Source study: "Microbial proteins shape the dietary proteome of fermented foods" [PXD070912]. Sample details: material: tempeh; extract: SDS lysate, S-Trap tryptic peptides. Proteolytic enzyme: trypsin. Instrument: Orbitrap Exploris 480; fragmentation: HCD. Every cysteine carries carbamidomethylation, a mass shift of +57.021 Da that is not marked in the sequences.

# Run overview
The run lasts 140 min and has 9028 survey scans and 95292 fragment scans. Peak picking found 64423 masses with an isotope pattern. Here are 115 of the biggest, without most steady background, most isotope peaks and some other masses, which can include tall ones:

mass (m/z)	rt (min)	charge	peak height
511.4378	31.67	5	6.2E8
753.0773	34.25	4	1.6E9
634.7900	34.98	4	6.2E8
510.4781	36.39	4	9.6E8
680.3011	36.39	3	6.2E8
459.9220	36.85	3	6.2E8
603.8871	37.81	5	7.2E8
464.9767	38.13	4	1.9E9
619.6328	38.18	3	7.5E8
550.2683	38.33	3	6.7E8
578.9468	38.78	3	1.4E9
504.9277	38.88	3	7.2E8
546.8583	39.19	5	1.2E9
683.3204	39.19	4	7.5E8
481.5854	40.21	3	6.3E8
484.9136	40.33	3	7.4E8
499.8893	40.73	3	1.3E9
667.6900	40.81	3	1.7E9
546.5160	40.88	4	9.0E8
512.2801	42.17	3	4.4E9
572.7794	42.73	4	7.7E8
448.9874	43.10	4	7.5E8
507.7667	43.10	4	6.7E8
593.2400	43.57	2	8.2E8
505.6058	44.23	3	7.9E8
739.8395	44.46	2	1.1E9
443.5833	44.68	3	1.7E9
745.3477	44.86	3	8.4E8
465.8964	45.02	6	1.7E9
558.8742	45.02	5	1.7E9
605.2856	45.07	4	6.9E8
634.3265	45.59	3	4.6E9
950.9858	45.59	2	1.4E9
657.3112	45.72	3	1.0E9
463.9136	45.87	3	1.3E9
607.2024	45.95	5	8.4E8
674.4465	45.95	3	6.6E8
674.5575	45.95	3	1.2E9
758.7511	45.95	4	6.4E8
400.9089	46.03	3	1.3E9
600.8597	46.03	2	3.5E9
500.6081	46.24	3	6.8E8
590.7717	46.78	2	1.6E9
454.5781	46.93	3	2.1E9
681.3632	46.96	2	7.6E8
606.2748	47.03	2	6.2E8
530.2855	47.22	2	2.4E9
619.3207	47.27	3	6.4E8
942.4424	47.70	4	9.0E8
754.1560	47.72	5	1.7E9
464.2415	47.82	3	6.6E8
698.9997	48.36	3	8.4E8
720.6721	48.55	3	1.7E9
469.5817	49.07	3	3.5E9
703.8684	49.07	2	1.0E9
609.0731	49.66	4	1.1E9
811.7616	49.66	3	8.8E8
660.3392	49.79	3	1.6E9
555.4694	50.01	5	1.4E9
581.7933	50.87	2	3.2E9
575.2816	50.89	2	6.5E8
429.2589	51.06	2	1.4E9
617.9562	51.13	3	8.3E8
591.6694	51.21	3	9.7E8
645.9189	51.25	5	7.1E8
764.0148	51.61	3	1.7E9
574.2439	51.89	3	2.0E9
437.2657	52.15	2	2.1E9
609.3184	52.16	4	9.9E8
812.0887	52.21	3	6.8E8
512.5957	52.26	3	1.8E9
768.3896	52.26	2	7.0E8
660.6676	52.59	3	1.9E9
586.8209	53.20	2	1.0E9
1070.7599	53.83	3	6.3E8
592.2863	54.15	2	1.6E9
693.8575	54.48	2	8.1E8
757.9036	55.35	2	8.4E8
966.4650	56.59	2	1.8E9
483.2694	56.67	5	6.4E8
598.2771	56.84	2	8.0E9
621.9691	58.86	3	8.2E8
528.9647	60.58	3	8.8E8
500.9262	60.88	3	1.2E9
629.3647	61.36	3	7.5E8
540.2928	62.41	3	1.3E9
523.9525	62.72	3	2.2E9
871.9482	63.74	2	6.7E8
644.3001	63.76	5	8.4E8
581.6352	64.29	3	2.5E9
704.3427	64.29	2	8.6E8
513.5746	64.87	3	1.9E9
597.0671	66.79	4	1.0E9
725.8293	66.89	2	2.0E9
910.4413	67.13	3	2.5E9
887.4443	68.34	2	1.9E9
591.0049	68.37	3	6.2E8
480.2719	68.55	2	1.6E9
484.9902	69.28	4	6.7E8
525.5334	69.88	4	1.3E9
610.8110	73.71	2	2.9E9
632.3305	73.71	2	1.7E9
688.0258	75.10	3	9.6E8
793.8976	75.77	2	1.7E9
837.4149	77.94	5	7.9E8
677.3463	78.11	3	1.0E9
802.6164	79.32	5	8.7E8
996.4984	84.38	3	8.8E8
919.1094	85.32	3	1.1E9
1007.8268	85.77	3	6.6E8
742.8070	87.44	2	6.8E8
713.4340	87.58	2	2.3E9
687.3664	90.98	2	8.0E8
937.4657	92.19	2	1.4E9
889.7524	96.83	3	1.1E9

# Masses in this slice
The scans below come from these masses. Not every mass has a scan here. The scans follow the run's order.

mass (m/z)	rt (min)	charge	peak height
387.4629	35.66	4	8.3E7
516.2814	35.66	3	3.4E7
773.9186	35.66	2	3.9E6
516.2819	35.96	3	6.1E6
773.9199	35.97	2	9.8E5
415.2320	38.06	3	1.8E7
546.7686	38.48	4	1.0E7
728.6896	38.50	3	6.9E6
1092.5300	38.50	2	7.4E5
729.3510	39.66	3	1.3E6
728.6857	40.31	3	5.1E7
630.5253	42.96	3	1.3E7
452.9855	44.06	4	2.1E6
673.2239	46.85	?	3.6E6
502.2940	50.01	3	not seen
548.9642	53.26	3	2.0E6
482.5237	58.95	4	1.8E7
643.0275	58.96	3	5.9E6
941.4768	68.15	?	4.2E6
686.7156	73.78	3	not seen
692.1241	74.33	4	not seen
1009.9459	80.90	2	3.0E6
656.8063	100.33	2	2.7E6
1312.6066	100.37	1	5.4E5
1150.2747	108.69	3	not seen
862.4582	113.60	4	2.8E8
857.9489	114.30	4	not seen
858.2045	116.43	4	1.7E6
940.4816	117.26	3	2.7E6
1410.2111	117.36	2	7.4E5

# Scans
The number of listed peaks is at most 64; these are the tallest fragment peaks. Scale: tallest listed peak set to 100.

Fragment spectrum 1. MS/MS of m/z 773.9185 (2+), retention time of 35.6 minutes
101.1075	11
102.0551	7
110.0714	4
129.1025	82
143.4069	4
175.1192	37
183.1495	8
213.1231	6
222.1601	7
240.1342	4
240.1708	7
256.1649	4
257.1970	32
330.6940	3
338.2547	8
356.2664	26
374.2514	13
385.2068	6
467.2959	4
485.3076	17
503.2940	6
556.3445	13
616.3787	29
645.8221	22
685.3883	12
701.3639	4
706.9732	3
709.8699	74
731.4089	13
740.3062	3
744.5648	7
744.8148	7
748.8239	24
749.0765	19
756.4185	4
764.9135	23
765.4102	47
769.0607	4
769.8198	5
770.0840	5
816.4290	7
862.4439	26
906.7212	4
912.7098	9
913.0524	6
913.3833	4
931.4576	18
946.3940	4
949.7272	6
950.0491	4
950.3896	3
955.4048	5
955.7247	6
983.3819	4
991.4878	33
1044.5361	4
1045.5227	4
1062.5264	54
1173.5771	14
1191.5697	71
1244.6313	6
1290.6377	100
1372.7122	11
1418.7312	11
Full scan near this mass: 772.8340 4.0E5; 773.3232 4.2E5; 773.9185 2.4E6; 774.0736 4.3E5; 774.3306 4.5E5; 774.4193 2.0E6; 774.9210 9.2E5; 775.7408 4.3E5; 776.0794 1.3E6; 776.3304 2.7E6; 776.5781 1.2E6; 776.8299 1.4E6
Explained peaks: [(175.1192, "y1 +R"), (374.2514, "y3 +AK"), (503.2940, "y4 +E"), (616.3787, "y5 +L"), (731.4089, "y6 +D"), (862.4439, "y7 +M"), (991.4878, "y8 +E"), (1062.5264, "y9 +A"), (1191.5697, "y10 +E"), (1290.6377, "y11 +V"), (645.8221, "y11++"), (1418.7312, "y12 +K"), (709.8699, "y12++"), (257.1970, "b2 +KK"), (356.2664, "b3 +V"), (485.3076, "b4 +E"), (556.3445, "b5 +A"), (685.3883, "b6 +E"), (816.4290, "b7 +M"), (931.4576, "b8 +D"), (1044.5361, "b9 +L"), (1173.5771, "b10 +E"), (1244.6313, "b11 +A"), (1372.7122, "b12 +K"), (240.1708, "b2-NH3"), (338.2547, "b3-H2O"), (467.2959, "b4-H2O"), (101.1075, "a1"), (764.9135, "precursor-H2O++"), (765.4102, "precursor-NH3++"), (102.0551, "immonium E")]
Proposed sequence: KKVEAEMDLEAKR - 0.99

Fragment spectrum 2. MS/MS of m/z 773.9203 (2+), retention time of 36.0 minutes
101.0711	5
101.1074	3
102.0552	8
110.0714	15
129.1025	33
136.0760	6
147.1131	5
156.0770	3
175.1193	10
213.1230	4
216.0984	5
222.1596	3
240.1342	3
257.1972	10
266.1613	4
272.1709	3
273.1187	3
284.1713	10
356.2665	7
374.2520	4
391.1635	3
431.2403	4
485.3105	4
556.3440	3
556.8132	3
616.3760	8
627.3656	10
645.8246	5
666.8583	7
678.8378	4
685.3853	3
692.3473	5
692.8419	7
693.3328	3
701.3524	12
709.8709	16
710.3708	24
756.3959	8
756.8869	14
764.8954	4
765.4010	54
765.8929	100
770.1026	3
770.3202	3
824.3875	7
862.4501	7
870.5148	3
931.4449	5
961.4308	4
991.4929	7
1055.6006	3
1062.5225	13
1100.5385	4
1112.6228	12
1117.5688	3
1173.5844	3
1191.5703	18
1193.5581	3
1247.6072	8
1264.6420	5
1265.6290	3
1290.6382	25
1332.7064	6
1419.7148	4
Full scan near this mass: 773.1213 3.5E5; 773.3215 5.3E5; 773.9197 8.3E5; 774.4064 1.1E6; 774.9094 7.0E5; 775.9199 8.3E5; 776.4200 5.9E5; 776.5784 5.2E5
The same precursor as scan 1 and at about the same time. Shared peaks include scan 1's y5, y7, y8, y9, y10, y11, y11++ and y12++.
Explained peaks: [(175.1193, "y1 +R"), (374.2520, "y3 +AK"), (616.3760, "y5 +LE"), (862.4501, "y7 +MD"), (991.4929, "y8 +E"), (1062.5225, "y9 +A"), (1191.5703, "y10 +E"), (1290.6382, "y11 +V"), (645.8246, "y11++"), (709.8709, "y12++ +K"), (257.1972, "b2 +KK"), (356.2665, "b3 +V"), (485.3105, "b4 +E"), (556.3440, "b5 +A"), (685.3853, "b6 +E"), (931.4449, "b8 +MD"), (1173.5844, "b10 +LE"), (701.3524, "y12-NH3++"), (101.1074, "a1"), (765.4010, "precursor-NH3++"), (102.0552, "immonium E"), (710.3708, "y12++ isotope")]
Proposed sequence: KKVEAEMDLEAKR - 0.99

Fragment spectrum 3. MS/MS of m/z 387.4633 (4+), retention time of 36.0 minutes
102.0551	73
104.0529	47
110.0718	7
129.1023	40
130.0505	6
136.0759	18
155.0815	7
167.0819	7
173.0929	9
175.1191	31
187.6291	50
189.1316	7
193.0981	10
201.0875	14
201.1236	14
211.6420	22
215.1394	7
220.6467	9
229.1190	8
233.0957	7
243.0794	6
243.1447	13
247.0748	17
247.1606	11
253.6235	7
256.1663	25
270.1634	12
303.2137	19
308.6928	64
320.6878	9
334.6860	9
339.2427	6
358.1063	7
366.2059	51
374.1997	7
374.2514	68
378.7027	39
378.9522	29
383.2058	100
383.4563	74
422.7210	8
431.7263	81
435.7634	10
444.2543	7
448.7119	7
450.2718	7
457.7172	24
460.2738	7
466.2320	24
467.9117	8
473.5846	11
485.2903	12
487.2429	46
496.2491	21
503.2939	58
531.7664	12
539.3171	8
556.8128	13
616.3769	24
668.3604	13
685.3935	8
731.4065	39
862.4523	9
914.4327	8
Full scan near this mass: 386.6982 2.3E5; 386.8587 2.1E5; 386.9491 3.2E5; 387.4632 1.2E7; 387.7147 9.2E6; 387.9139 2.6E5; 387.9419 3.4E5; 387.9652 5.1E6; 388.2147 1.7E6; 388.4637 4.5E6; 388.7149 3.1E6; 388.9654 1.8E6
Same neutral mass as scan 1, at another charge and at about the same time. The peaks in common include that scan's b6, y1, y3, y4, y5, y6 and y7.
Explained peaks: [(175.1191, "y1 +R"), (303.2137, "y2 +K"), (374.2514, "y3 +A"), (187.6291, "y3++"), (503.2939, "y4 +E"), (616.3769, "y5 +L"), (308.6928, "y5++"), (731.4065, "y6 +D"), (366.2059, "y6++"), (862.4523, "y7 +M"), (431.7263, "y7++"), (496.2491, "y8++ +E"), (531.7664, "y9++ +A"), (473.5846, "y12+++ +KVE"), (129.1023, "b2++ +KK"), (685.3935, "b6"), (466.2320, "b8++ +MD"), (243.1447, "y4-H2O++"), (422.7210, "y7-H2O++"), (487.2429, "y8-H2O++"), (339.2427, "b3-NH3"), (539.3171, "b5-NH3"), (270.1634, "b5-NH3++"), (668.3604, "b6-NH3"), (334.6860, "b6-NH3++"), (914.4327, "b8-NH3"), (457.7172, "b8-NH3++"), (383.2058, "precursor-NH3++++"), (173.0929, "internal-EA-CO"), (201.0875, "internal-EA"), (201.1236, "internal-VE-CO"), (229.1190, "internal-VE"), (247.0748, "internal-MD"), (102.0551, "immonium E"), (104.0529, "immonium M"), (383.4563, "precursor-NH3++++ isotope")]
Proposed sequence: KKVEAEMDLEAKR - 0.99

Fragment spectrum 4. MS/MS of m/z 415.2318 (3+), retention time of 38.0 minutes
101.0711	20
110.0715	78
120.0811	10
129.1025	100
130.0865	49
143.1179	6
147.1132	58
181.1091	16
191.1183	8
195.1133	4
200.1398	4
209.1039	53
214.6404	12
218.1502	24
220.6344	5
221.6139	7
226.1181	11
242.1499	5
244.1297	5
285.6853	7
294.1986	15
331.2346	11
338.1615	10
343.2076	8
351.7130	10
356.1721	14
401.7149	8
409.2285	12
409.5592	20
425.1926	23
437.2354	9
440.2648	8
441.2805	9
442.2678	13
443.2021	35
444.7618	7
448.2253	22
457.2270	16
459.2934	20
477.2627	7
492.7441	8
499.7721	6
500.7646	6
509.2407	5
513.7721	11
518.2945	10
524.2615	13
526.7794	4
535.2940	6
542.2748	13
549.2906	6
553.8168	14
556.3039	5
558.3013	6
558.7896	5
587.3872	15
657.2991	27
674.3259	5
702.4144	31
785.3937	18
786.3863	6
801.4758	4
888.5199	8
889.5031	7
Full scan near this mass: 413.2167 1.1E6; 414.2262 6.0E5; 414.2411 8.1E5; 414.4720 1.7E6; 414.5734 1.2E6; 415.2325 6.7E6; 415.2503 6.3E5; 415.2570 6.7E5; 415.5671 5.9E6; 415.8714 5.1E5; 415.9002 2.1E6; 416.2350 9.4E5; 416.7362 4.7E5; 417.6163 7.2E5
Explained peaks: [(147.1132, "y1 +K"), (459.2934, "y4 +AAK[Acetyl]"), (702.4144, "y6 +KD"), (351.7130, "y6++"), (558.3013, "y11++"), (200.1398, "b2 +KA"), (542.2748, "b6"), (785.3937, "b8 +KD"), (549.2906, "b11++ +AAK[Acetyl]"), (129.1025, "y1-H2O"), (130.0865, "y1-NH3"), (441.2805, "y4-H2O"), (442.2678, "y4-NH3"), (556.3039, "y5-H2O"), (513.7721, "y10-H2O++"), (524.2615, "b6-H2O"), (409.2285, "precursor-H2O+++"), (409.5592, "precursor-NH3+++"), (143.1179, "immonium K(ac)")]
Proposed sequence: KANGNGKDAAK[Acetyl]K - 0.55; or KANGNGDKAAK[Acetyl]K - 0.10; or none of these - 0.35
These differ by one swap of neighbours.

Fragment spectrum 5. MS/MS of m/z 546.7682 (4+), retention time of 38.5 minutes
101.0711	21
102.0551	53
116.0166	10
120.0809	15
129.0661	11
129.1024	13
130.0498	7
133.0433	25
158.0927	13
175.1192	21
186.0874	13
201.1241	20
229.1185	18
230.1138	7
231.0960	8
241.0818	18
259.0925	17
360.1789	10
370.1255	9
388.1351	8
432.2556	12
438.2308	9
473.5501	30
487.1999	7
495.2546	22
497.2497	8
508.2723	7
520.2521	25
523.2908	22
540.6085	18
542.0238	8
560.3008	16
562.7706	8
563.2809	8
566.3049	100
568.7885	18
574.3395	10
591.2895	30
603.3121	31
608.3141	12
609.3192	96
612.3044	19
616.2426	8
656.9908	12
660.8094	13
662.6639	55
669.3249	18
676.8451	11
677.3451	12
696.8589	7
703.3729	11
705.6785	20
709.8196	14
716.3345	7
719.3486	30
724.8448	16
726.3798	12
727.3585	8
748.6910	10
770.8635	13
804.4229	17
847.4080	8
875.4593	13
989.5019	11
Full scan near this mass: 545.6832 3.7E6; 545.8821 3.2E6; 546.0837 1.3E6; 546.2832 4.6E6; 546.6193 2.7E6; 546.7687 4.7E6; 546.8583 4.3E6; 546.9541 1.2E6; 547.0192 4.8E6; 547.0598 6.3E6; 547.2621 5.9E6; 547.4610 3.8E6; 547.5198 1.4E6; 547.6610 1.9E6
Explained peaks: [(175.1192, "y1 +R"), (432.2556, "y3 +KE"), (703.3729, "y6 +EAA"), (804.4229, "y7 +T"), (875.4593, "y8 +A"), (438.2308, "y8++"), (989.5019, "y9 +N"), (495.2546, "y9++"), (568.7885, "y10++ +F"), (612.3044, "y11++ +S"), (669.3249, "y12++ +N"), (520.2521, "b4"), (591.2895, "b5 +A"), (719.3486, "b6 +Q"), (360.1789, "b6++"), (847.4080, "b7 +Q"), (158.0927, "y1-NH3"), (660.8094, "y12-NH3++"), (724.8448, "y13-NH3++"), (101.0711, "immonium Q"), (102.0551, "immonium E"), (120.0809, "immonium F")]
Proposed sequence: YRAEAQQNSFNATEAAKER - 0.99

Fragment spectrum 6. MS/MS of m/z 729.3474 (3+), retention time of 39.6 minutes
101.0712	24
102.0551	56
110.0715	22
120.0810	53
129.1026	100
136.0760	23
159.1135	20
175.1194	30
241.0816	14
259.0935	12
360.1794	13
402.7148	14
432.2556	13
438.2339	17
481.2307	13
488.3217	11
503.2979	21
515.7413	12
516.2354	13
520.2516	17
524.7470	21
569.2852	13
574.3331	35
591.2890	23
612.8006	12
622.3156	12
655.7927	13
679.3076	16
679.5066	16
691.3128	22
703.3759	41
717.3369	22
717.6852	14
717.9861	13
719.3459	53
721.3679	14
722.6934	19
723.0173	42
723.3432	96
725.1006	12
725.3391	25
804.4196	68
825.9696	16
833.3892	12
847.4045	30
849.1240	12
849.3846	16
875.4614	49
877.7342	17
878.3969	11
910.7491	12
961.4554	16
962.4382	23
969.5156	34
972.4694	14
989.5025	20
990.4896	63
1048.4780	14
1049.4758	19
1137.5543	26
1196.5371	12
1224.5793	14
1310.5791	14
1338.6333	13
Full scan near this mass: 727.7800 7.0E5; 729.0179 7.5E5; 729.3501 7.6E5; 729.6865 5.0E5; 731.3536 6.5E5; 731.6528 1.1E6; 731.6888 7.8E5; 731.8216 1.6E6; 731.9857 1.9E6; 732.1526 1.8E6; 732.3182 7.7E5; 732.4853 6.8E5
Explained peaks: [(175.1194, "y1 +R"), (432.2556, "y3 +KE"), (503.2979, "y4 +A"), (574.3331, "y5 +A"), (703.3759, "y6 +E"), (804.4196, "y7 +T"), (402.7148, "y7++"), (875.4614, "y8 +A"), (438.2339, "y8++"), (990.4896, "y9 +N[Deamidated]"), (1137.5543, "y10 +F"), (569.2852, "y10++"), (1224.5793, "y11 +S"), (612.8006, "y11++"), (1338.6333, "y12 +N"), (833.3892, "y15++ +AQQ"), (520.2516, "b4"), (591.2890, "b5 +A"), (719.3459, "b6 +Q"), (360.1794, "b6++"), (847.4045, "b7 +Q"), (961.4554, "b8 +N"), (481.2307, "b8++"), (1048.4780, "b9 +S"), (524.7470, "b9++"), (1310.5791, "b11 +FN[Deamidated]"), (655.7927, "b11++"), (691.3128, "b12++ +A"), (972.4694, "y9-H2O"), (725.3391, "y13-NH3++"), (515.7413, "b9-H2O++"), (516.2354, "b9-NH3++"), (723.0173, "precursor-H2O+++"), (723.3432, "precursor-NH3+++"), (101.0712, "immonium Q"), (102.0551, "immonium E"), (120.0810, "immonium F"), (136.0760, "immonium Y"), (1049.4758, "b9 isotope")]
Proposed sequence: YRAEAQQNSFN[Deamidated]ATEAAKER isolated at M+1 - 0.90

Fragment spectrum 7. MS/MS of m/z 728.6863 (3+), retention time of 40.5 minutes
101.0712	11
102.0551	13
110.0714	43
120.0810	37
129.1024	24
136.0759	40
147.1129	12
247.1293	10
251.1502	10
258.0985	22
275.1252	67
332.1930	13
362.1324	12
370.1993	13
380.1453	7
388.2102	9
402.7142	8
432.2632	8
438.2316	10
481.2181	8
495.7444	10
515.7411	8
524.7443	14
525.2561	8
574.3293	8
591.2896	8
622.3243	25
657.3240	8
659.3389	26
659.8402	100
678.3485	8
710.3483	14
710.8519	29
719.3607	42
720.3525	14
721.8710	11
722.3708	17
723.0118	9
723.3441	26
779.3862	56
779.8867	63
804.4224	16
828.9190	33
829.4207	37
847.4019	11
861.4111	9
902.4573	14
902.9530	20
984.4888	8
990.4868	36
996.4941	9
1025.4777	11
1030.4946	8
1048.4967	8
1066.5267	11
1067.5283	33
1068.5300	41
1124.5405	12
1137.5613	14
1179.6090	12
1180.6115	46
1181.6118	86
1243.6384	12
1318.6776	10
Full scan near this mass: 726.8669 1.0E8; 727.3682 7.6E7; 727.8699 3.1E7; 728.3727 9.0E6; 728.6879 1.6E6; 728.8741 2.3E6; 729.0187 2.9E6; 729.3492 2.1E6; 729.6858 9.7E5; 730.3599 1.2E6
The same neutral mass as scan 5, in a different charge state, but 2 min later. Shared peaks include scan 5's b5, b6, b7, y3, y7 and y8++.
Explained peaks: [(432.2632, "y3 +KER"), (574.3293, "y5 +AA"), (804.4224, "y7 +TE"), (402.7142, "y7++"), (438.2316, "y8++ +A"), (591.2896, "b5"), (719.3607, "b6 +Q"), (847.4019, "b7 +Q"), (1048.4967, "b9 +NS"), (524.7443, "b9++"), (515.7411, "b9-H2O++"), (723.0118, "precursor-NH3+++"), (101.0712, "immonium Q"), (102.0551, "immonium E"), (120.0810, "immonium F"), (136.0759, "immonium Y")]
Proposed sequence: YRAEAQQNSFNATEAAKER - 0.90

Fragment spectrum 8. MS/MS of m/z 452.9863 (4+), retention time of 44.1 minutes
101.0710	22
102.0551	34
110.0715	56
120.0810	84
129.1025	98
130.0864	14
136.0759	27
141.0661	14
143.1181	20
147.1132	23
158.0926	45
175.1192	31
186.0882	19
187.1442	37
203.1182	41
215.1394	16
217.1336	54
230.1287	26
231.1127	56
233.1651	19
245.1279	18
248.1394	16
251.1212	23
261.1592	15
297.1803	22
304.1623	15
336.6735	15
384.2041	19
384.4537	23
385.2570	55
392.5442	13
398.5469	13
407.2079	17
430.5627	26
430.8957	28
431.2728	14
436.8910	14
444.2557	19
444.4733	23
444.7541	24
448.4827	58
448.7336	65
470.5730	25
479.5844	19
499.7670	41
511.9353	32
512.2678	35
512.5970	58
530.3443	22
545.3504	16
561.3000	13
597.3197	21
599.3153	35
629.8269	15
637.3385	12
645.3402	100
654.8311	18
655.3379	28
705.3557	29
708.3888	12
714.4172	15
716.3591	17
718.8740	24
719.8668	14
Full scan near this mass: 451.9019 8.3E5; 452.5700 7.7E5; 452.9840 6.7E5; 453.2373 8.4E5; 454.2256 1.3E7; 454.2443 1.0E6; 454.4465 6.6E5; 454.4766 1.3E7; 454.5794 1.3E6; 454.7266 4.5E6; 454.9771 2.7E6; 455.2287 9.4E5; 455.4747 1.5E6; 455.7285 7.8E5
Explained peaks: [(175.1192, "y1 +R"), (385.2570, "y3 +PI"), (297.1803, "y5++ +AH"), (654.8311, "y11++"), (436.8910, "y11+++"), (705.3557, "y12++ +T"), (470.5730, "y12+++"), (186.0882, "b2 +NA"), (158.0926, "a2"), (448.4827, "precursor-H2O++++"), (102.0551, "immonium E"), (110.0715, "immonium H"), (448.7336, "precursor-H2O++++ isotope"), (655.3379, "y11++ isotope")]
Proposed sequence: NATITNETEIEAHPIR - 0.90

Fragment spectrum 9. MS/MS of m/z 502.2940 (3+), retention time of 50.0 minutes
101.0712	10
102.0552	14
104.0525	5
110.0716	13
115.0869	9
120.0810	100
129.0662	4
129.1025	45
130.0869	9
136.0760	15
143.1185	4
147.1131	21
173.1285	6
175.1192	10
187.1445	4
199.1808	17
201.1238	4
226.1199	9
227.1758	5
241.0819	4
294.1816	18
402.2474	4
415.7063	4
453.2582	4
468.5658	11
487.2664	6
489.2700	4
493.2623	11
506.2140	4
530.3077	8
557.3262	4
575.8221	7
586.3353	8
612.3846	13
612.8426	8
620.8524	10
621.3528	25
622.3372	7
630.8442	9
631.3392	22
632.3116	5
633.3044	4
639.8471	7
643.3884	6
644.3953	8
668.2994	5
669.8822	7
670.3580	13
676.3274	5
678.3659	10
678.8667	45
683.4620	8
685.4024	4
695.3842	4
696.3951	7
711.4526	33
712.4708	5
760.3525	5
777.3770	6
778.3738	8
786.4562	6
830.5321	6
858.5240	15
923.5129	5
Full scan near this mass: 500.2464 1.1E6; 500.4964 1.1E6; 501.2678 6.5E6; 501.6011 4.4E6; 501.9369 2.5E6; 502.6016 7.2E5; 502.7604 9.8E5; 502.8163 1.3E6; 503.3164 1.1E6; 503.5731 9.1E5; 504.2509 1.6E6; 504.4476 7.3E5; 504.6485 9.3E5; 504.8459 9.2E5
Explained peaks: [(175.1192, "y1 +R"), (487.2664, "y5"), (586.3353, "y6 +V"), (685.4024, "y7 +V"), (786.4562, "y8 +T"), (923.5129, "y9 +H"), (575.8221, "y12++ +AGV"), (639.8471, "y13++ +Q"), (696.3951, "y14++ +L"), (227.1758, "b2 +IL"), (453.2582, "y9-H2O++"), (630.8442, "y13-H2O++"), (631.3392, "y13-NH3++"), (199.1808, "a2"), (101.0712, "immonium Q"), (110.0716, "immonium H")]
Proposed sequence: ILQAGVHTVVGTPGR - 0.99

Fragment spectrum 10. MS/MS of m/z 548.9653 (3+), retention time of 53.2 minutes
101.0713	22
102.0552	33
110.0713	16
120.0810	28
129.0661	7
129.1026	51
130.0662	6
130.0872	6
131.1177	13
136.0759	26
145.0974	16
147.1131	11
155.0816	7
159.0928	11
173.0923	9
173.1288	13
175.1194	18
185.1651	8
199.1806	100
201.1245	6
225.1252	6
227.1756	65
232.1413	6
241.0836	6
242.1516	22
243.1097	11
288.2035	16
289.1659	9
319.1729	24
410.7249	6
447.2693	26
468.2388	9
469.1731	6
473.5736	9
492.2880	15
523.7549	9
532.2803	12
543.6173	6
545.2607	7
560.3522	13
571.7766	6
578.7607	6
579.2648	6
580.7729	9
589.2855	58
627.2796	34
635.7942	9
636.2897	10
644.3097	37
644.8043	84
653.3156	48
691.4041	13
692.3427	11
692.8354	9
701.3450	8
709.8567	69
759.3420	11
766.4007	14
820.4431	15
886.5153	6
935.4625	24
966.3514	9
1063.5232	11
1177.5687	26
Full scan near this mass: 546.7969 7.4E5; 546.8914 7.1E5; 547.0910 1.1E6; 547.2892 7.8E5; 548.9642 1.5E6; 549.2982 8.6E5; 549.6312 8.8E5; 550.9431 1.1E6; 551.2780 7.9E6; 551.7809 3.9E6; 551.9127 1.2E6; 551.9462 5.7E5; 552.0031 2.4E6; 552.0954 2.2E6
Explained peaks: [(175.1194, "y1 +R"), (232.1413, "y2 +G"), (319.1729, "y3 +S"), (447.2693, "y4 +K"), (560.3522, "y5 +I"), (820.4431, "y7 +EM"), (410.7249, "y7++"), (935.4625, "y8 +D"), (468.2388, "y8++"), (1063.5232, "y9 +Q"), (1177.5687, "y10 +N"), (589.2855, "y10++"), (653.3156, "y11++ +Q"), (709.8567, "y12++ +I"), (473.5736, "y12+++"), (766.4007, "y13++ +L"), (227.1756, "b2 +LL"), (523.7549, "y9-NH3++"), (580.7729, "y10-NH3++"), (644.3097, "y11-H2O++"), (644.8043, "y11-NH3++"), (701.3450, "y12-NH3++"), (199.1806, "a2"), (242.1516, "internal-IQ"), (243.1097, "internal-QN"), (101.0713, "immonium Q"), (102.0552, "immonium E")]
Proposed sequence: LLIQNQDEMIKSGR - 0.99

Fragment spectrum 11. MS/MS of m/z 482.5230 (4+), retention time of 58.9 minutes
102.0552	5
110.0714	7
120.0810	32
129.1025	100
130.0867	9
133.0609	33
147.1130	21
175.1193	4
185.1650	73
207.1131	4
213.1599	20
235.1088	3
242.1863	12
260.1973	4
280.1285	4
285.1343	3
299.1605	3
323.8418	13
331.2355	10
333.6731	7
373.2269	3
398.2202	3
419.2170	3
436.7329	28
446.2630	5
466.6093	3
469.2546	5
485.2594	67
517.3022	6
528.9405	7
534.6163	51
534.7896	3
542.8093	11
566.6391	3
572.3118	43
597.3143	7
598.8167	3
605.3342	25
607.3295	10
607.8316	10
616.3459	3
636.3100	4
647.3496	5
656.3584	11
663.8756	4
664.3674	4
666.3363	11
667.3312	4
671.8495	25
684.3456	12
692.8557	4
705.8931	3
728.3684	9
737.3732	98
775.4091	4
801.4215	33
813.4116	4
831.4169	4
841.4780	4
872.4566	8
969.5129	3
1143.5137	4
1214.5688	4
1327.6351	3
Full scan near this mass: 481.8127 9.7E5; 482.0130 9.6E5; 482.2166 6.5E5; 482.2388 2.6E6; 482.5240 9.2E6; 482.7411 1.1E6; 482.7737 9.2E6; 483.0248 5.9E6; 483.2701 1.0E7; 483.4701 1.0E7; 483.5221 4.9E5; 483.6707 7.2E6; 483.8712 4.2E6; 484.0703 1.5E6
Explained peaks: [(147.1130, "y1 +K"), (260.1973, "y2 +L"), (331.2355, "y3 +A"), (446.2630, "y4 +D"), (517.3022, "y5 +A"), (841.4780, "y9"), (542.8093, "y11++ +SR"), (607.3295, "y12++ +E"), (671.8495, "y13++ +E"), (737.3732, "y14++ +M"), (801.4215, "y15++ +K"), (534.6163, "y15+++"), (572.3118, "y16+++ +I"), (605.3342, "y17+++ +V"), (213.1599, "b2 +LV"), (656.3584, "b12++"), (705.8931, "b13++ +V"), (129.1025, "y1-H2O"), (130.0867, "y1-NH3"), (242.1863, "y2-H2O"), (598.8167, "y12-NH3++"), (728.3684, "y14-H2O++"), (647.3496, "b12-H2O++"), (185.1650, "a2"), (373.2269, "internal-IKM"), (102.0552, "immonium E"), (607.8316, "y12++ isotope")]
Proposed sequence: LVIKMEESRPGAVADALK - 0.99

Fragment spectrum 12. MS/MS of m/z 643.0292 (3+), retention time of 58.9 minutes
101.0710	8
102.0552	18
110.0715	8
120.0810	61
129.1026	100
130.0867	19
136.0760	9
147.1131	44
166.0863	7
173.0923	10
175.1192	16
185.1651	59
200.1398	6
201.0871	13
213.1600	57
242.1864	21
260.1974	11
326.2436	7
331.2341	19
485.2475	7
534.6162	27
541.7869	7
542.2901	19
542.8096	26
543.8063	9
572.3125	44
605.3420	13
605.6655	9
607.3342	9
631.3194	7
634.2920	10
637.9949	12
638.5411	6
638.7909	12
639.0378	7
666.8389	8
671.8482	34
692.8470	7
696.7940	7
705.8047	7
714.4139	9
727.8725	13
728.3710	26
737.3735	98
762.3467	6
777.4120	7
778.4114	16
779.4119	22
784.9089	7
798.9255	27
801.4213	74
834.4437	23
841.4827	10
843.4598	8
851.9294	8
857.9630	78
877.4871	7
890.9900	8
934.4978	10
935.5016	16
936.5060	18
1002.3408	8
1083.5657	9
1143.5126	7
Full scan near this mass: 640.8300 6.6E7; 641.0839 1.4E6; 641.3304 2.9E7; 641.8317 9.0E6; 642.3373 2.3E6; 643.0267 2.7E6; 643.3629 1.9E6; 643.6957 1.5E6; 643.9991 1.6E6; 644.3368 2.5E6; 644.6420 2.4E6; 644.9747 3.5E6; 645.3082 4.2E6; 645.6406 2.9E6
Same neutral mass as scan 11, in a different charge state and at about the same time. Shared peaks include scan 11's y9, y11++, y12++, y13++, y14++, y15++, y15+++ and y16+++.
Explained peaks: [(147.1131, "y1 +K"), (260.1974, "y2 +L"), (331.2341, "y3 +A"), (841.4827, "y9"), (542.8096, "y11++ +SR"), (607.3342, "y12++ +E"), (671.8482, "y13++ +E"), (737.3735, "y14++ +M"), (801.4213, "y15++ +K"), (534.6162, "y15+++"), (857.9630, "y16++ +I"), (572.3125, "y16+++"), (213.1600, "b2 +LV"), (326.2436, "b3 +I"), (843.4598, "b7"), (543.8063, "b9++ +SR"), (798.9255, "b15++"), (834.4437, "b16++ +A"), (890.9900, "b17++ +L"), (129.1026, "y1-H2O"), (130.0867, "y1-NH3"), (242.1864, "y2-H2O"), (728.3710, "y14-H2O++"), (185.1651, "a2"), (102.0552, "immonium E")]
Proposed sequence: LVIKMEESRPGAVADALK - 0.99

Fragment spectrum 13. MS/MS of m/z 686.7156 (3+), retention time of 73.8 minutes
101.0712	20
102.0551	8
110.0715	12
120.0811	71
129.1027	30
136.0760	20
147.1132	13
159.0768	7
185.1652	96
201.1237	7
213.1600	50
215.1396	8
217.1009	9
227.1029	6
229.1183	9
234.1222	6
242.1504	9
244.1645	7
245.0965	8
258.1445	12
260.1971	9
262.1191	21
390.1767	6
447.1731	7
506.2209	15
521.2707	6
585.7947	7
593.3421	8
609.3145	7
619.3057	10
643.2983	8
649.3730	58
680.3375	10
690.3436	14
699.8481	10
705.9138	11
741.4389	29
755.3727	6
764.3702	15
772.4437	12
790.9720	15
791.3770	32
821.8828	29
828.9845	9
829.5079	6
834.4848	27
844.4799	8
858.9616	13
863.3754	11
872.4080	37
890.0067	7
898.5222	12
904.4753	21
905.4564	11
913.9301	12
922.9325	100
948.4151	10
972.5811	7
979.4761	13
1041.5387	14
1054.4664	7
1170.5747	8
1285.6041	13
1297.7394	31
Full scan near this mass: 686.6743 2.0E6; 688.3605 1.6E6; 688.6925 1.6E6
Explained peaks: [(147.1132, "y1 +K"), (260.1971, "y2 +I"), (844.4799, "y7"), (972.5811, "y8 +K"), (1297.7394, "y11 +PEV"), (649.3730, "y11++"), (705.9138, "y12++ +L"), (741.4389, "y13++ +A"), (790.9720, "y14++ +V"), (834.4848, "y15++ +S"), (898.5222, "y16++ +Q"), (262.1191, "b2 +FN"), (390.1767, "b3 +Q"), (129.1027, "y1-H2O"), (890.0067, "y16-NH3++"), (245.0965, "b2-NH3"), (234.1222, "a2"), (258.1445, "internal-SVA"), (101.0712, "immonium Q"), (102.0551, "immonium E"), (120.0811, "immonium F")]
Proposed sequence: FNQSVALPEVKEDQVLIK isolated at M+1 - 0.99

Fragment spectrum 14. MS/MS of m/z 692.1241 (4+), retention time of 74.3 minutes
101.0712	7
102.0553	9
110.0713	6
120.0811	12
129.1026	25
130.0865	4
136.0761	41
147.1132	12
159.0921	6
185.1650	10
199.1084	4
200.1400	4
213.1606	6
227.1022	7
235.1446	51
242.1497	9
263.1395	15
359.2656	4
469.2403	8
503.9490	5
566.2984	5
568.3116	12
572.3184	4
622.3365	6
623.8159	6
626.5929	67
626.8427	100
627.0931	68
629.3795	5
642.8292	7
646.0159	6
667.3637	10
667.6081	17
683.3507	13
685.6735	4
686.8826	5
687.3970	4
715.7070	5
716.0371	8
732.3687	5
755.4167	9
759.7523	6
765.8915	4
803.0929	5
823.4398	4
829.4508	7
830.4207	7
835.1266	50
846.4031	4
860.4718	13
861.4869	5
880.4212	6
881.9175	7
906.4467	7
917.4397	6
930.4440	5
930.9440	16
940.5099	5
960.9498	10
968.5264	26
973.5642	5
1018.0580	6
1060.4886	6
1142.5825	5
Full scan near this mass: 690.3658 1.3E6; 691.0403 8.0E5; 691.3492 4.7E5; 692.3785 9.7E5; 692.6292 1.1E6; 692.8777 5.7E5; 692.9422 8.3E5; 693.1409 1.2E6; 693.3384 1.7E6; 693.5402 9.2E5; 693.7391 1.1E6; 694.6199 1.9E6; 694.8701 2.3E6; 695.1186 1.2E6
Explained peaks: [(147.1132, "y1 +K"), (359.2656, "y3 +LV"), (860.4718, "y8"), (973.5642, "y9 +L"), (629.3795, "y12++ +GKV"), (686.8826, "y13++ +N[Deamidated]"), (755.4167, "y14++ +H"), (503.9490, "y14+++"), (968.5264, "y18++"), (646.0159, "y18+++"), (1018.0580, "y19++ +V"), (759.7523, "y21+++ +NK"), (835.1266, "y23+++ +PE"), (626.5929, "y23++++"), (263.1395, "b2 +VY"), (129.1026, "y1-H2O"), (130.0865, "y1-NH3"), (235.1446, "a2"), (469.2403, "internal-PENK"), (568.3116, "internal-PENKV"), (102.0553, "immonium E"), (110.0713, "immonium H"), (136.0761, "immonium Y"), (626.8427, "y23++++ isotope"), (627.0931, "y23++++ 2nd isotope")]
Proposed sequence: VYPENKVPSLEHN[Deamidated]GKVLGESLDLVK - 0.85; or none of these - 0.15

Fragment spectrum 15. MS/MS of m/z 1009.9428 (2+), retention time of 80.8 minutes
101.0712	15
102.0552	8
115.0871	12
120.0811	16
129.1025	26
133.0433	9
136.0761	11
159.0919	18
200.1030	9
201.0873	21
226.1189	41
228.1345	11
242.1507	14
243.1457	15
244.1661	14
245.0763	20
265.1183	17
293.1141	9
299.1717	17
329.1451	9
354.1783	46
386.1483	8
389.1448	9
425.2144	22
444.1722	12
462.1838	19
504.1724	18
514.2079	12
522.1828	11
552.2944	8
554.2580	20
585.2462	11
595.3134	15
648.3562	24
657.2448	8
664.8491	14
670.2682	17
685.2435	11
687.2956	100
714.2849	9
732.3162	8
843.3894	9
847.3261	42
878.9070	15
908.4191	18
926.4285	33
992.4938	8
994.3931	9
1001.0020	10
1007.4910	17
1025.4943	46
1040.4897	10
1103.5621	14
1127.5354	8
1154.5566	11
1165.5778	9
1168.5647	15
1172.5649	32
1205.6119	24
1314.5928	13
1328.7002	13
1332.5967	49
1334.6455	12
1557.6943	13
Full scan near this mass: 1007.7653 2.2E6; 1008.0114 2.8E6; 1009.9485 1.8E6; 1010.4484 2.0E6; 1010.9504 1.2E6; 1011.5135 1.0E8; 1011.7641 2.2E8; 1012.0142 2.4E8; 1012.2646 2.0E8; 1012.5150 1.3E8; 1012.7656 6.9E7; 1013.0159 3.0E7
Explained peaks: [(462.1838, "y4"), (687.2956, "y6 +PQ"), (847.3261, "y7 +C"), (994.3931, "y8 +F"), (1334.6455, "y11 +KLV"), (293.1141, "b2 +EY"), (522.1828, "b4 +ND"), (685.2435, "b5 +Y"), (926.4285, "b7 +KL"), (1025.4943, "b8 +V"), (1172.5649, "b9 +F"), (1332.5967, "b10 +C"), (1557.6943, "b12 +PQ"), (843.3894, "b13++ +Q"), (878.9070, "b14++ +A"), (245.0763, "y2-H2O"), (444.1722, "y4-H2O"), (670.2682, "y6-NH3"), (389.1448, "b3-H2O"), (504.1724, "b4-H2O"), (908.4191, "b7-H2O"), (1007.4910, "b8-H2O"), (1154.5566, "b9-H2O"), (1314.5928, "b10-H2O"), (102.0552, "a1"), (265.1183, "a2"), (200.1030, "internal-QA"), (201.0873, "internal-AE"), (226.1189, "internal-PQ"), (329.1451, "internal-QAE"), (354.1783, "internal-PQQ"), (386.1483, "internal-CPQ"), (425.2144, "internal-PQQA"), (514.2079, "internal-CPQQ"), (554.2580, "internal-PQQAE"), (101.0712, "immonium Q"), (120.0811, "immonium F"), (133.0433, "immonium C(cam)"), (136.0761, "immonium Y")]
Proposed sequence: EYNDYKLVFCPQQAED - 0.99

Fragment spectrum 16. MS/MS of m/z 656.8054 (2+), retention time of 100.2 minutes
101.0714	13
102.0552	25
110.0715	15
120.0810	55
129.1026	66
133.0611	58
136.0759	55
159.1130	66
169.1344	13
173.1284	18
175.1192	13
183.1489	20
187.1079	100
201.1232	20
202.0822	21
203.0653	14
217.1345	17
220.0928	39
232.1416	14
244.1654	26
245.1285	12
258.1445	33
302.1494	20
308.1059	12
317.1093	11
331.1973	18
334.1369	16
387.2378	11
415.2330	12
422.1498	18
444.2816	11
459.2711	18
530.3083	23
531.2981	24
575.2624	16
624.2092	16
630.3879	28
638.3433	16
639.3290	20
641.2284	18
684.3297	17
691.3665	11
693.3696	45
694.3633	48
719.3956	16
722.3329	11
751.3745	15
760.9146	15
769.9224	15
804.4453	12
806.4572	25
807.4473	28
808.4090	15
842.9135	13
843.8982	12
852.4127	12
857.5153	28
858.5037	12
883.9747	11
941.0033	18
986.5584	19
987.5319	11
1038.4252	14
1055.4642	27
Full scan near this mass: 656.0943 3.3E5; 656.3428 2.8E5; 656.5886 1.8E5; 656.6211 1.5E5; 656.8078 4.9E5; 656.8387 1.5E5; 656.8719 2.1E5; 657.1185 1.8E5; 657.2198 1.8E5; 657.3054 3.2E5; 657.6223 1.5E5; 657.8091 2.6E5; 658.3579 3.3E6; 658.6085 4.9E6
Explained peaks: [(133.0611, "y1 +N"), (220.0928, "y2 +S"), (334.1369, "y3 +N"), (641.2284, "y5 +CF"), (1055.4642, "y9"), (187.1079, "b2 +SV"), (258.1445, "b3 +A"), (202.0822, "y2-H2O"), (203.0653, "y2-NH3"), (317.1093, "y3-NH3"), (624.2092, "y5-NH3"), (1038.4252, "y9-NH3"), (159.1130, "a2"), (302.1494, "internal-PFG"), (415.2330, "internal-VAPF"), (422.1498, "internal-CFN"), (575.2624, "internal-PFGLC"), (722.3329, "internal-PFGLCF"), (120.0810, "immonium F")]
Proposed sequence: SVAPFGLCFNSN - 0.99

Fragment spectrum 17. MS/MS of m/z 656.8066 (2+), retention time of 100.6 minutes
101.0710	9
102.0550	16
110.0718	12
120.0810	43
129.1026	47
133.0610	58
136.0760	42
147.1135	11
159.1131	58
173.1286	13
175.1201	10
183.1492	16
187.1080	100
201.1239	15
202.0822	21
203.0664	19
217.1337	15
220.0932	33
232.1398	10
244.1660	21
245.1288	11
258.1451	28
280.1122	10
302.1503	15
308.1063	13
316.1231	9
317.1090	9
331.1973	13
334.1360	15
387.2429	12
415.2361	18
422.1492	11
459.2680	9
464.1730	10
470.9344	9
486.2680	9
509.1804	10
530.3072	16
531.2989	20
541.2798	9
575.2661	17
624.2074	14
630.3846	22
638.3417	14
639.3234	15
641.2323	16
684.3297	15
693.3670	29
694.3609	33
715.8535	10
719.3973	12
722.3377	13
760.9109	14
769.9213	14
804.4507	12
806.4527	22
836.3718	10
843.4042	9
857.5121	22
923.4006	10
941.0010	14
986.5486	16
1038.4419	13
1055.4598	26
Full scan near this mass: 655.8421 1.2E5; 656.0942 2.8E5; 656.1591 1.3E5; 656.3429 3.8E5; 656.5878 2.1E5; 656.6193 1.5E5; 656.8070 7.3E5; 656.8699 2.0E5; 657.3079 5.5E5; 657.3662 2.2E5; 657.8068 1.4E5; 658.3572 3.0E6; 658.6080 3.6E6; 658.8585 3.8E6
Same precursor as scan 16 and at about the same time. The peaks in common include that scan's b2, b3, y1, y2, y3, y5 and y9.
Explained peaks: [(133.0610, "y1 +N"), (220.0932, "y2 +S"), (334.1360, "y3 +N"), (641.2323, "y5 +CF"), (1055.4598, "y9"), (187.1080, "b2 +SV"), (258.1451, "b3 +A"), (202.0822, "y2-H2O"), (203.0664, "y2-NH3"), (316.1231, "y3-H2O"), (317.1090, "y3-NH3"), (464.1730, "y4-NH3"), (624.2074, "y5-NH3"), (1038.4419, "y9-NH3"), (541.2798, "b6-H2O"), (159.1131, "a2"), (302.1503, "internal-PFG"), (415.2361, "internal-VAPF"), (422.1492, "internal-CFN"), (509.1804, "internal-CFNS"), (575.2661, "internal-PFGLC"), (722.3377, "internal-PFGLCF"), (120.0810, "immonium F")]
Proposed sequence: SVAPFGLCFNSN - 0.99

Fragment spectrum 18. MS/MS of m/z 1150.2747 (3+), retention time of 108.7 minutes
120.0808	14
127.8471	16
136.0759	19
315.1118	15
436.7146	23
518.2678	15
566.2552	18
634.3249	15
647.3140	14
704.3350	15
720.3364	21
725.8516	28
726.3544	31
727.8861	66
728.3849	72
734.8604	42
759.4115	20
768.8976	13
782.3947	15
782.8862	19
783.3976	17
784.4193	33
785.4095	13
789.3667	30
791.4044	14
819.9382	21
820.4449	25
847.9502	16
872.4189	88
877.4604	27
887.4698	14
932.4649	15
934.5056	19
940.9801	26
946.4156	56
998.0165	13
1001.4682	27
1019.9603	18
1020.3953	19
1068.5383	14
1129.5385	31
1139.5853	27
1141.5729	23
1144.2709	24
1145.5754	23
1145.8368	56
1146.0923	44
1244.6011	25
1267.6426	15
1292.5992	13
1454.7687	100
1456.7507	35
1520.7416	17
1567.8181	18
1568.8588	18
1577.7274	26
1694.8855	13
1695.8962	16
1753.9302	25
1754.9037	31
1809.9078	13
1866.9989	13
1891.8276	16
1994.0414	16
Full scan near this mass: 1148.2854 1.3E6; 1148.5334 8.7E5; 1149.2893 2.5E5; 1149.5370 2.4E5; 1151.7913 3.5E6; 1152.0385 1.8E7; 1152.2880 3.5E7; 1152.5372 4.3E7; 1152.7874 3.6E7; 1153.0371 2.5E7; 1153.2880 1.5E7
Explained peaks: [(759.4115, "y6"), (887.4698, "y7 +Q"), (1454.7687, "y12"), (727.8861, "y12++"), (784.4193, "y13++ +L"), (819.9382, "y14++ +A"), (1753.9302, "y15 +N[Deamidated]"), (877.4604, "y15++"), (1866.9989, "y16 +L"), (1068.5383, "b10"), (1139.5853, "b11 +A"), (1267.6426, "b13 +GA"), (634.3249, "b13++"), (734.8604, "b15++ +NS"), (791.4044, "b16++ +L"), (1694.8855, "b17 +L"), (847.9502, "b17++"), (1809.9078, "b18 +N[Deamidated]"), (940.9801, "b19++ +A"), (1994.0414, "b20 +L"), (1146.0923, "y21-H2O++"), (725.8516, "b15-H2O++"), (726.3544, "b15-NH3++"), (782.3947, "b16-H2O++"), (782.8862, "b16-NH3++"), (932.4649, "b19-NH3++"), (1144.2709, "precursor-NH3+++"), (120.0808, "immonium F"), (728.3849, "y12++ isotope"), (820.4449, "y14++ isotope"), (1695.8962, "b17 isotope")]
Proposed sequence: TNDRPSIGNLAGANSLLN[Deamidated]ALPEEVIQHTFNLK isolated at M+1 - 0.90

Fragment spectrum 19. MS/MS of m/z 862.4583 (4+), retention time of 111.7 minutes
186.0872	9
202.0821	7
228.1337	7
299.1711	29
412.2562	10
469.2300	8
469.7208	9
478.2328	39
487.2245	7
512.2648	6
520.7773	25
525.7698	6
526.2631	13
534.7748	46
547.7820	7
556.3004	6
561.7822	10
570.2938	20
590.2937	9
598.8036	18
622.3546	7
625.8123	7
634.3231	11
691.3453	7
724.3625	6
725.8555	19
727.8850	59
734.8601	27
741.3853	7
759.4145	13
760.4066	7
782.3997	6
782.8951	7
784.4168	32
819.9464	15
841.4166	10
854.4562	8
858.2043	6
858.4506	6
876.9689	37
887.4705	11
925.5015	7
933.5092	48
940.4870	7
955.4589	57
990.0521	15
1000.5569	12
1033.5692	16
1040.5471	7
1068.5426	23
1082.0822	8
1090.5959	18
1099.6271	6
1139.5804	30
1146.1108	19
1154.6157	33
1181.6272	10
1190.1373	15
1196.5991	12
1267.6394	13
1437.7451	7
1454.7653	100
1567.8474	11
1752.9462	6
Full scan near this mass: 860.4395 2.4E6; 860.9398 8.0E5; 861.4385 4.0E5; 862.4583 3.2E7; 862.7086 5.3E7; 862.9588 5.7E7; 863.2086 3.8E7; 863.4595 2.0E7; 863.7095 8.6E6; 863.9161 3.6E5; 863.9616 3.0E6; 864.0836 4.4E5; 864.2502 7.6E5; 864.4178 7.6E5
Explained peaks: [(622.3546, "y5"), (759.4145, "y6 +H"), (887.4705, "y7 +Q"), (1000.5569, "y8 +I"), (1099.6271, "y9 +V"), (1454.7653, "y12 +PEE"), (727.8850, "y12++"), (1567.8474, "y13 +L"), (819.9464, "y14++ +A"), (876.9689, "y15++ +N"), (933.5092, "y16++ +L"), (990.0521, "y17++ +L"), (1033.5692, "y18++ +S"), (1090.5959, "y19++ +N"), (1154.6157, "y21++ +GA"), (1190.1373, "y22++ +A"), (487.2245, "b4"), (841.4166, "b8"), (955.4589, "b9 +N"), (478.2328, "b9++"), (1068.5426, "b10 +L"), (534.7748, "b10++"), (1139.5804, "b11 +A"), (570.2938, "b11++"), (1196.5991, "b12 +G"), (598.8036, "b12++"), (1267.6394, "b13 +A"), (634.3231, "b13++"), (691.3453, "b14++ +N"), (734.8601, "b15++ +S"), (940.4870, "b19++"), (1437.7451, "y12-NH3"), (1082.0822, "y19-NH3++"), (1146.1108, "y21-NH3++"), (1181.6272, "y22-NH3++"), (469.2300, "b9-H2O++"), (469.7208, "b9-NH3++"), (525.7698, "b10-H2O++"), (526.2631, "b10-NH3++"), (561.7822, "b11-NH3++"), (590.2937, "b12-NH3++"), (625.8123, "b13-NH3++"), (725.8555, "b15-H2O++"), (782.3997, "b16-H2O++"), (782.8951, "b16-NH3++"), (1040.5471, "a10"), (858.2043, "precursor-NH3++++"), (186.0872, "internal-AN"), (202.0821, "internal-NS"), (228.1337, "internal-NL"), (299.1711, "internal-NLA"), (412.2562, "internal-LLNA"), (858.4506, "precursor-NH3++++ isotope")]
Proposed sequence: TNDRPSIGNLAGANSLLNALPEEVIQHTFNLK - 0.99

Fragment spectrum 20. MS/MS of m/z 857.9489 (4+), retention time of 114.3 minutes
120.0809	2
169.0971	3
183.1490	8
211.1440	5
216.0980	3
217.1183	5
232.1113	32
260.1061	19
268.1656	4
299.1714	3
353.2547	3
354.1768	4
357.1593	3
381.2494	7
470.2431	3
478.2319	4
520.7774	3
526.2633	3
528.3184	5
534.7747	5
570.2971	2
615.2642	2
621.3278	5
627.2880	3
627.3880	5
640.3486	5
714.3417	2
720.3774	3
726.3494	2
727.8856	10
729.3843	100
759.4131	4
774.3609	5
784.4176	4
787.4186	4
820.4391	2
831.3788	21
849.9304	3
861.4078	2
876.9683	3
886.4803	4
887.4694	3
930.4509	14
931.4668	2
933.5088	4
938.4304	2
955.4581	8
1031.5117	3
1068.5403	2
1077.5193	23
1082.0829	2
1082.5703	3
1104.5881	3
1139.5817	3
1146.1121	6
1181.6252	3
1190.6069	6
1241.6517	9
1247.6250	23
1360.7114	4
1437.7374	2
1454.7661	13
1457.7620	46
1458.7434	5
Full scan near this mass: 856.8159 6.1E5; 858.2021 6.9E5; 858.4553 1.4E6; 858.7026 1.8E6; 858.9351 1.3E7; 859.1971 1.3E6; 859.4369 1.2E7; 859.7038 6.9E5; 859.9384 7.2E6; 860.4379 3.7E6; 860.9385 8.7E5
Explained peaks: [(759.4131, "y6"), (887.4694, "y7 +Q"), (1454.7661, "y12"), (727.8856, "y12++"), (784.4176, "y13++ +L"), (876.9683, "y15++ +NA"), (933.5088, "y16++ +L"), (216.0980, "b2 +TN"), (955.4581, "b9"), (478.2319, "b9++"), (1068.5403, "b10 +L"), (534.7747, "b10++"), (1139.5817, "b11 +A"), (570.2971, "b11++"), (1437.7374, "y12-NH3"), (938.4304, "b9-NH3"), (526.2633, "b10-NH3++"), (120.0809, "immonium F")]
Proposed sequence: TNDRPSIGNLAGANS[Dehydrated]LLNALPEEVIQHTFNLK - 0.35; or none of these - 0.65

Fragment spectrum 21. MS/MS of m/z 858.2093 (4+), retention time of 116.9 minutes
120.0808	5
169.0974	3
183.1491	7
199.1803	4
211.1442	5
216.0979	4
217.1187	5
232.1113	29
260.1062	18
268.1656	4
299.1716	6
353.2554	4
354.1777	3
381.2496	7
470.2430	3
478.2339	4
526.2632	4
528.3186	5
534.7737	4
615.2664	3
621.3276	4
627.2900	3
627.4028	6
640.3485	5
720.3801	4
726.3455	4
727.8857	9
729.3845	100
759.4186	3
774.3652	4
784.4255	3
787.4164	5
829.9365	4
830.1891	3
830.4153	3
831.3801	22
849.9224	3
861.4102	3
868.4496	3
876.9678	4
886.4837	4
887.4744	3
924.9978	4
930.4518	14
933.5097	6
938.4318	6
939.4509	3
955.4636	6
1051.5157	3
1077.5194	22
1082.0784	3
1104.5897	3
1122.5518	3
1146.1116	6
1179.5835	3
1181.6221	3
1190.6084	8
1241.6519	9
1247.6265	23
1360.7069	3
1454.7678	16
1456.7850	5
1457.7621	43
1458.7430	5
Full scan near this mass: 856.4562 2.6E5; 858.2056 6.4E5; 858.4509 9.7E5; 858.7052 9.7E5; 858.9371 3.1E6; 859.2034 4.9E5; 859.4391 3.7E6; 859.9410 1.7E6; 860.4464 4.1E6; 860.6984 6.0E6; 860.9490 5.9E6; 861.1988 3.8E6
Explained peaks: no assignments
Proposed sequence: none found

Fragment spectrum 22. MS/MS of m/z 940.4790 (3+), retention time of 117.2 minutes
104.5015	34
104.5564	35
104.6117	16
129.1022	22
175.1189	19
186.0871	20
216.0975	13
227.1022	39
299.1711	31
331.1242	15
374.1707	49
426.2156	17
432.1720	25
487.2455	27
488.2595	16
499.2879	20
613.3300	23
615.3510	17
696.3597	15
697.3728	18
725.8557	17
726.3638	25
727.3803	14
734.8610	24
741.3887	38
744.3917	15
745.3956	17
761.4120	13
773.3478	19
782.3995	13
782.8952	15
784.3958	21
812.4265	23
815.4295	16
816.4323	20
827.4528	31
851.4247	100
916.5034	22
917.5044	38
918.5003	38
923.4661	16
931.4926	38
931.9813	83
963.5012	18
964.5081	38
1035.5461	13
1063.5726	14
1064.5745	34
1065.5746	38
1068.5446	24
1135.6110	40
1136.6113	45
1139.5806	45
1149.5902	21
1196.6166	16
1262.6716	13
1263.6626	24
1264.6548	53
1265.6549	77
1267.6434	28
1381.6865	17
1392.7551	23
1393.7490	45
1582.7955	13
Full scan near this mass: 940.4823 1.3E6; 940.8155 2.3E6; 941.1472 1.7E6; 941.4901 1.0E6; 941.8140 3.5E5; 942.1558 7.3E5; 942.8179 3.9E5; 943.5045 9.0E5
Explained peaks: [(851.4247, "y7"), (426.2156, "y7++"), (964.5081, "y8 +L"), (1035.5461, "y9 +A"), (1149.5902, "y10 +N"), (1262.6716, "y11 +L"), (216.0975, "b2 +TN"), (331.1242, "b3 +D"), (432.1720, "b4 +T"), (773.3478, "b7 +PMI"), (815.4295, "y15-H2O++")]
Proposed sequence: TNDTPMIGTLAGANSLLNALPEEVIQH - 0.90

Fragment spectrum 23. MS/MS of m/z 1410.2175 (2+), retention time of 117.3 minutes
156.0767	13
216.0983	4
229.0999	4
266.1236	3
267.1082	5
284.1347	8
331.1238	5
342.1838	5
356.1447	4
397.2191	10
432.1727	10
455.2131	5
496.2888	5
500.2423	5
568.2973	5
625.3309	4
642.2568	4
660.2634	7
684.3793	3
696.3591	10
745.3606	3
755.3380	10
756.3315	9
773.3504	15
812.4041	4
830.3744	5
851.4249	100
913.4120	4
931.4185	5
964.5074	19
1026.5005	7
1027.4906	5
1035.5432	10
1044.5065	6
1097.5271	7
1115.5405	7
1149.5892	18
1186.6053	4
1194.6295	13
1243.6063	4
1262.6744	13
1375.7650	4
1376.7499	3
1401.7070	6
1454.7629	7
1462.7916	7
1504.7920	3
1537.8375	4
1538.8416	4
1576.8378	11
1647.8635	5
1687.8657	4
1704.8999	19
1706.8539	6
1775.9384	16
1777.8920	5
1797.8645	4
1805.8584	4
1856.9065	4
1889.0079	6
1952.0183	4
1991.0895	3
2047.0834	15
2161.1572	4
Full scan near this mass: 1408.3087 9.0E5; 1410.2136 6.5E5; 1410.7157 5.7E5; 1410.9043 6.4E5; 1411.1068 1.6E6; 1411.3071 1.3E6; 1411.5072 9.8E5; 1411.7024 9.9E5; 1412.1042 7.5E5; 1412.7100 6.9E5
Same neutral mass as scan 22, at another charge and at about the same time. The peaks in common include scan 22's b3, b4, b7, y7, y8, y9, y10 and y11.
Explained peaks: [(156.0767, "y1 +H"), (284.1347, "y2 +Q"), (397.2191, "y3 +I"), (496.2888, "y4 +V"), (625.3309, "y5 +E"), (851.4249, "y7 +PE"), (964.5074, "y8 +L"), (1035.5432, "y9 +A"), (1149.5892, "y10 +N"), (1262.6744, "y11 +L"), (1375.7650, "y12 +L"), (1462.7916, "y13 +S"), (1576.8378, "y14 +N"), (1647.8635, "y15 +A"), (1704.8999, "y16 +G"), (1775.9384, "y17 +A"), (1889.0079, "y18 +L"), (2047.0834, "y20 +GT"), (1194.6295, "y23++ +PMI"), (216.0983, "b2 +TN"), (331.1238, "b3 +D"), (432.1727, "b4 +T"), (660.2634, "b6 +PM"), (773.3504, "b7 +I"), (830.3744, "b8 +G"), (931.4185, "b9 +T"), (1044.5065, "b10 +L"), (1115.5405, "b11 +A"), (1243.6063, "b13 +GA"), (266.1236, "y2-H2O"), (267.1082, "y2-NH3"), (1687.8657, "y16-NH3"), (642.2568, "b6-H2O"), (755.3380, "b7-H2O"), (756.3315, "b7-NH3"), (913.4120, "b9-H2O"), (1026.5005, "b10-H2O"), (1027.4906, "b10-NH3"), (1097.5271, "b11-H2O"), (745.3606, "a7"), (1401.7070, "precursor-NH3++"), (229.0999, "internal-PM"), (342.1838, "internal-PMI"), (356.1447, "internal-PEE"), (455.2131, "internal-PEEV"), (568.2973, "internal-PEEVI"), (696.3591, "internal-PEEVIQ")]
Proposed sequence: TNDTPMIGTLAGANSLLNALPEEVIQH - 0.99

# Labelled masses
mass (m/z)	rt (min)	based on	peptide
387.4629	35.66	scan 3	KKVEAEMDLEAKR
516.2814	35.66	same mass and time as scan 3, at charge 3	KKVEAEMDLEAKR
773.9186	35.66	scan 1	KKVEAEMDLEAKR
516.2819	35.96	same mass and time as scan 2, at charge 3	KKVEAEMDLEAKR
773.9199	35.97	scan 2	KKVEAEMDLEAKR
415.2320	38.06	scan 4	KANGNGKDAAK[Acetyl]K (uncertain)
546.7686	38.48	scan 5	YRAEAQQNSFNATEAAKER
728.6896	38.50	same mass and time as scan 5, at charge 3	YRAEAQQNSFNATEAAKER
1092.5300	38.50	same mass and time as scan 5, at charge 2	YRAEAQQNSFNATEAAKER
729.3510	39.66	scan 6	YRAEAQQNSFN[Deamidated]ATEAAKER isolated at M+1
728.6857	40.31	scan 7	YRAEAQQNSFNATEAAKER
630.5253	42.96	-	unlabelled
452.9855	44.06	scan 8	NATITNETEIEAHPIR
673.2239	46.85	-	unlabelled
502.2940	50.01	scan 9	ILQAGVHTVVGTPGR
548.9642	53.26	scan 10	LLIQNQDEMIKSGR
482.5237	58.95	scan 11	LVIKMEESRPGAVADALK
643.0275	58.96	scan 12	LVIKMEESRPGAVADALK
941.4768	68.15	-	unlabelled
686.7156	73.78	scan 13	FNQSVALPEVKEDQVLIK isolated at M+1
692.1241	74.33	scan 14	VYPENKVPSLEHN[Deamidated]GKVLGESLDLVK
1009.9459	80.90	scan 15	EYNDYKLVFCPQQAED
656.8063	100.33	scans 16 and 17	SVAPFGLCFNSN
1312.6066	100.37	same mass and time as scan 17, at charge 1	SVAPFGLCFNSN
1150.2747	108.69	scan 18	TNDRPSIGNLAGANSLLN[Deamidated]ALPEEVIQHTFNLK isolated at M+1
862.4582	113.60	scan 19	TNDRPSIGNLAGANSLLNALPEEVIQHTFNLK
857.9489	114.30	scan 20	TNDRPSIGNLAGANS[Dehydrated]LLNALPEEVIQHTFNLK (only a guess)
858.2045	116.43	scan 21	unlabelled
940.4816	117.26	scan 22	TNDTPMIGTLAGANSLLNALPEEVIQH
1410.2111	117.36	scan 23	TNDTPMIGTLAGANSLLNALPEEVIQH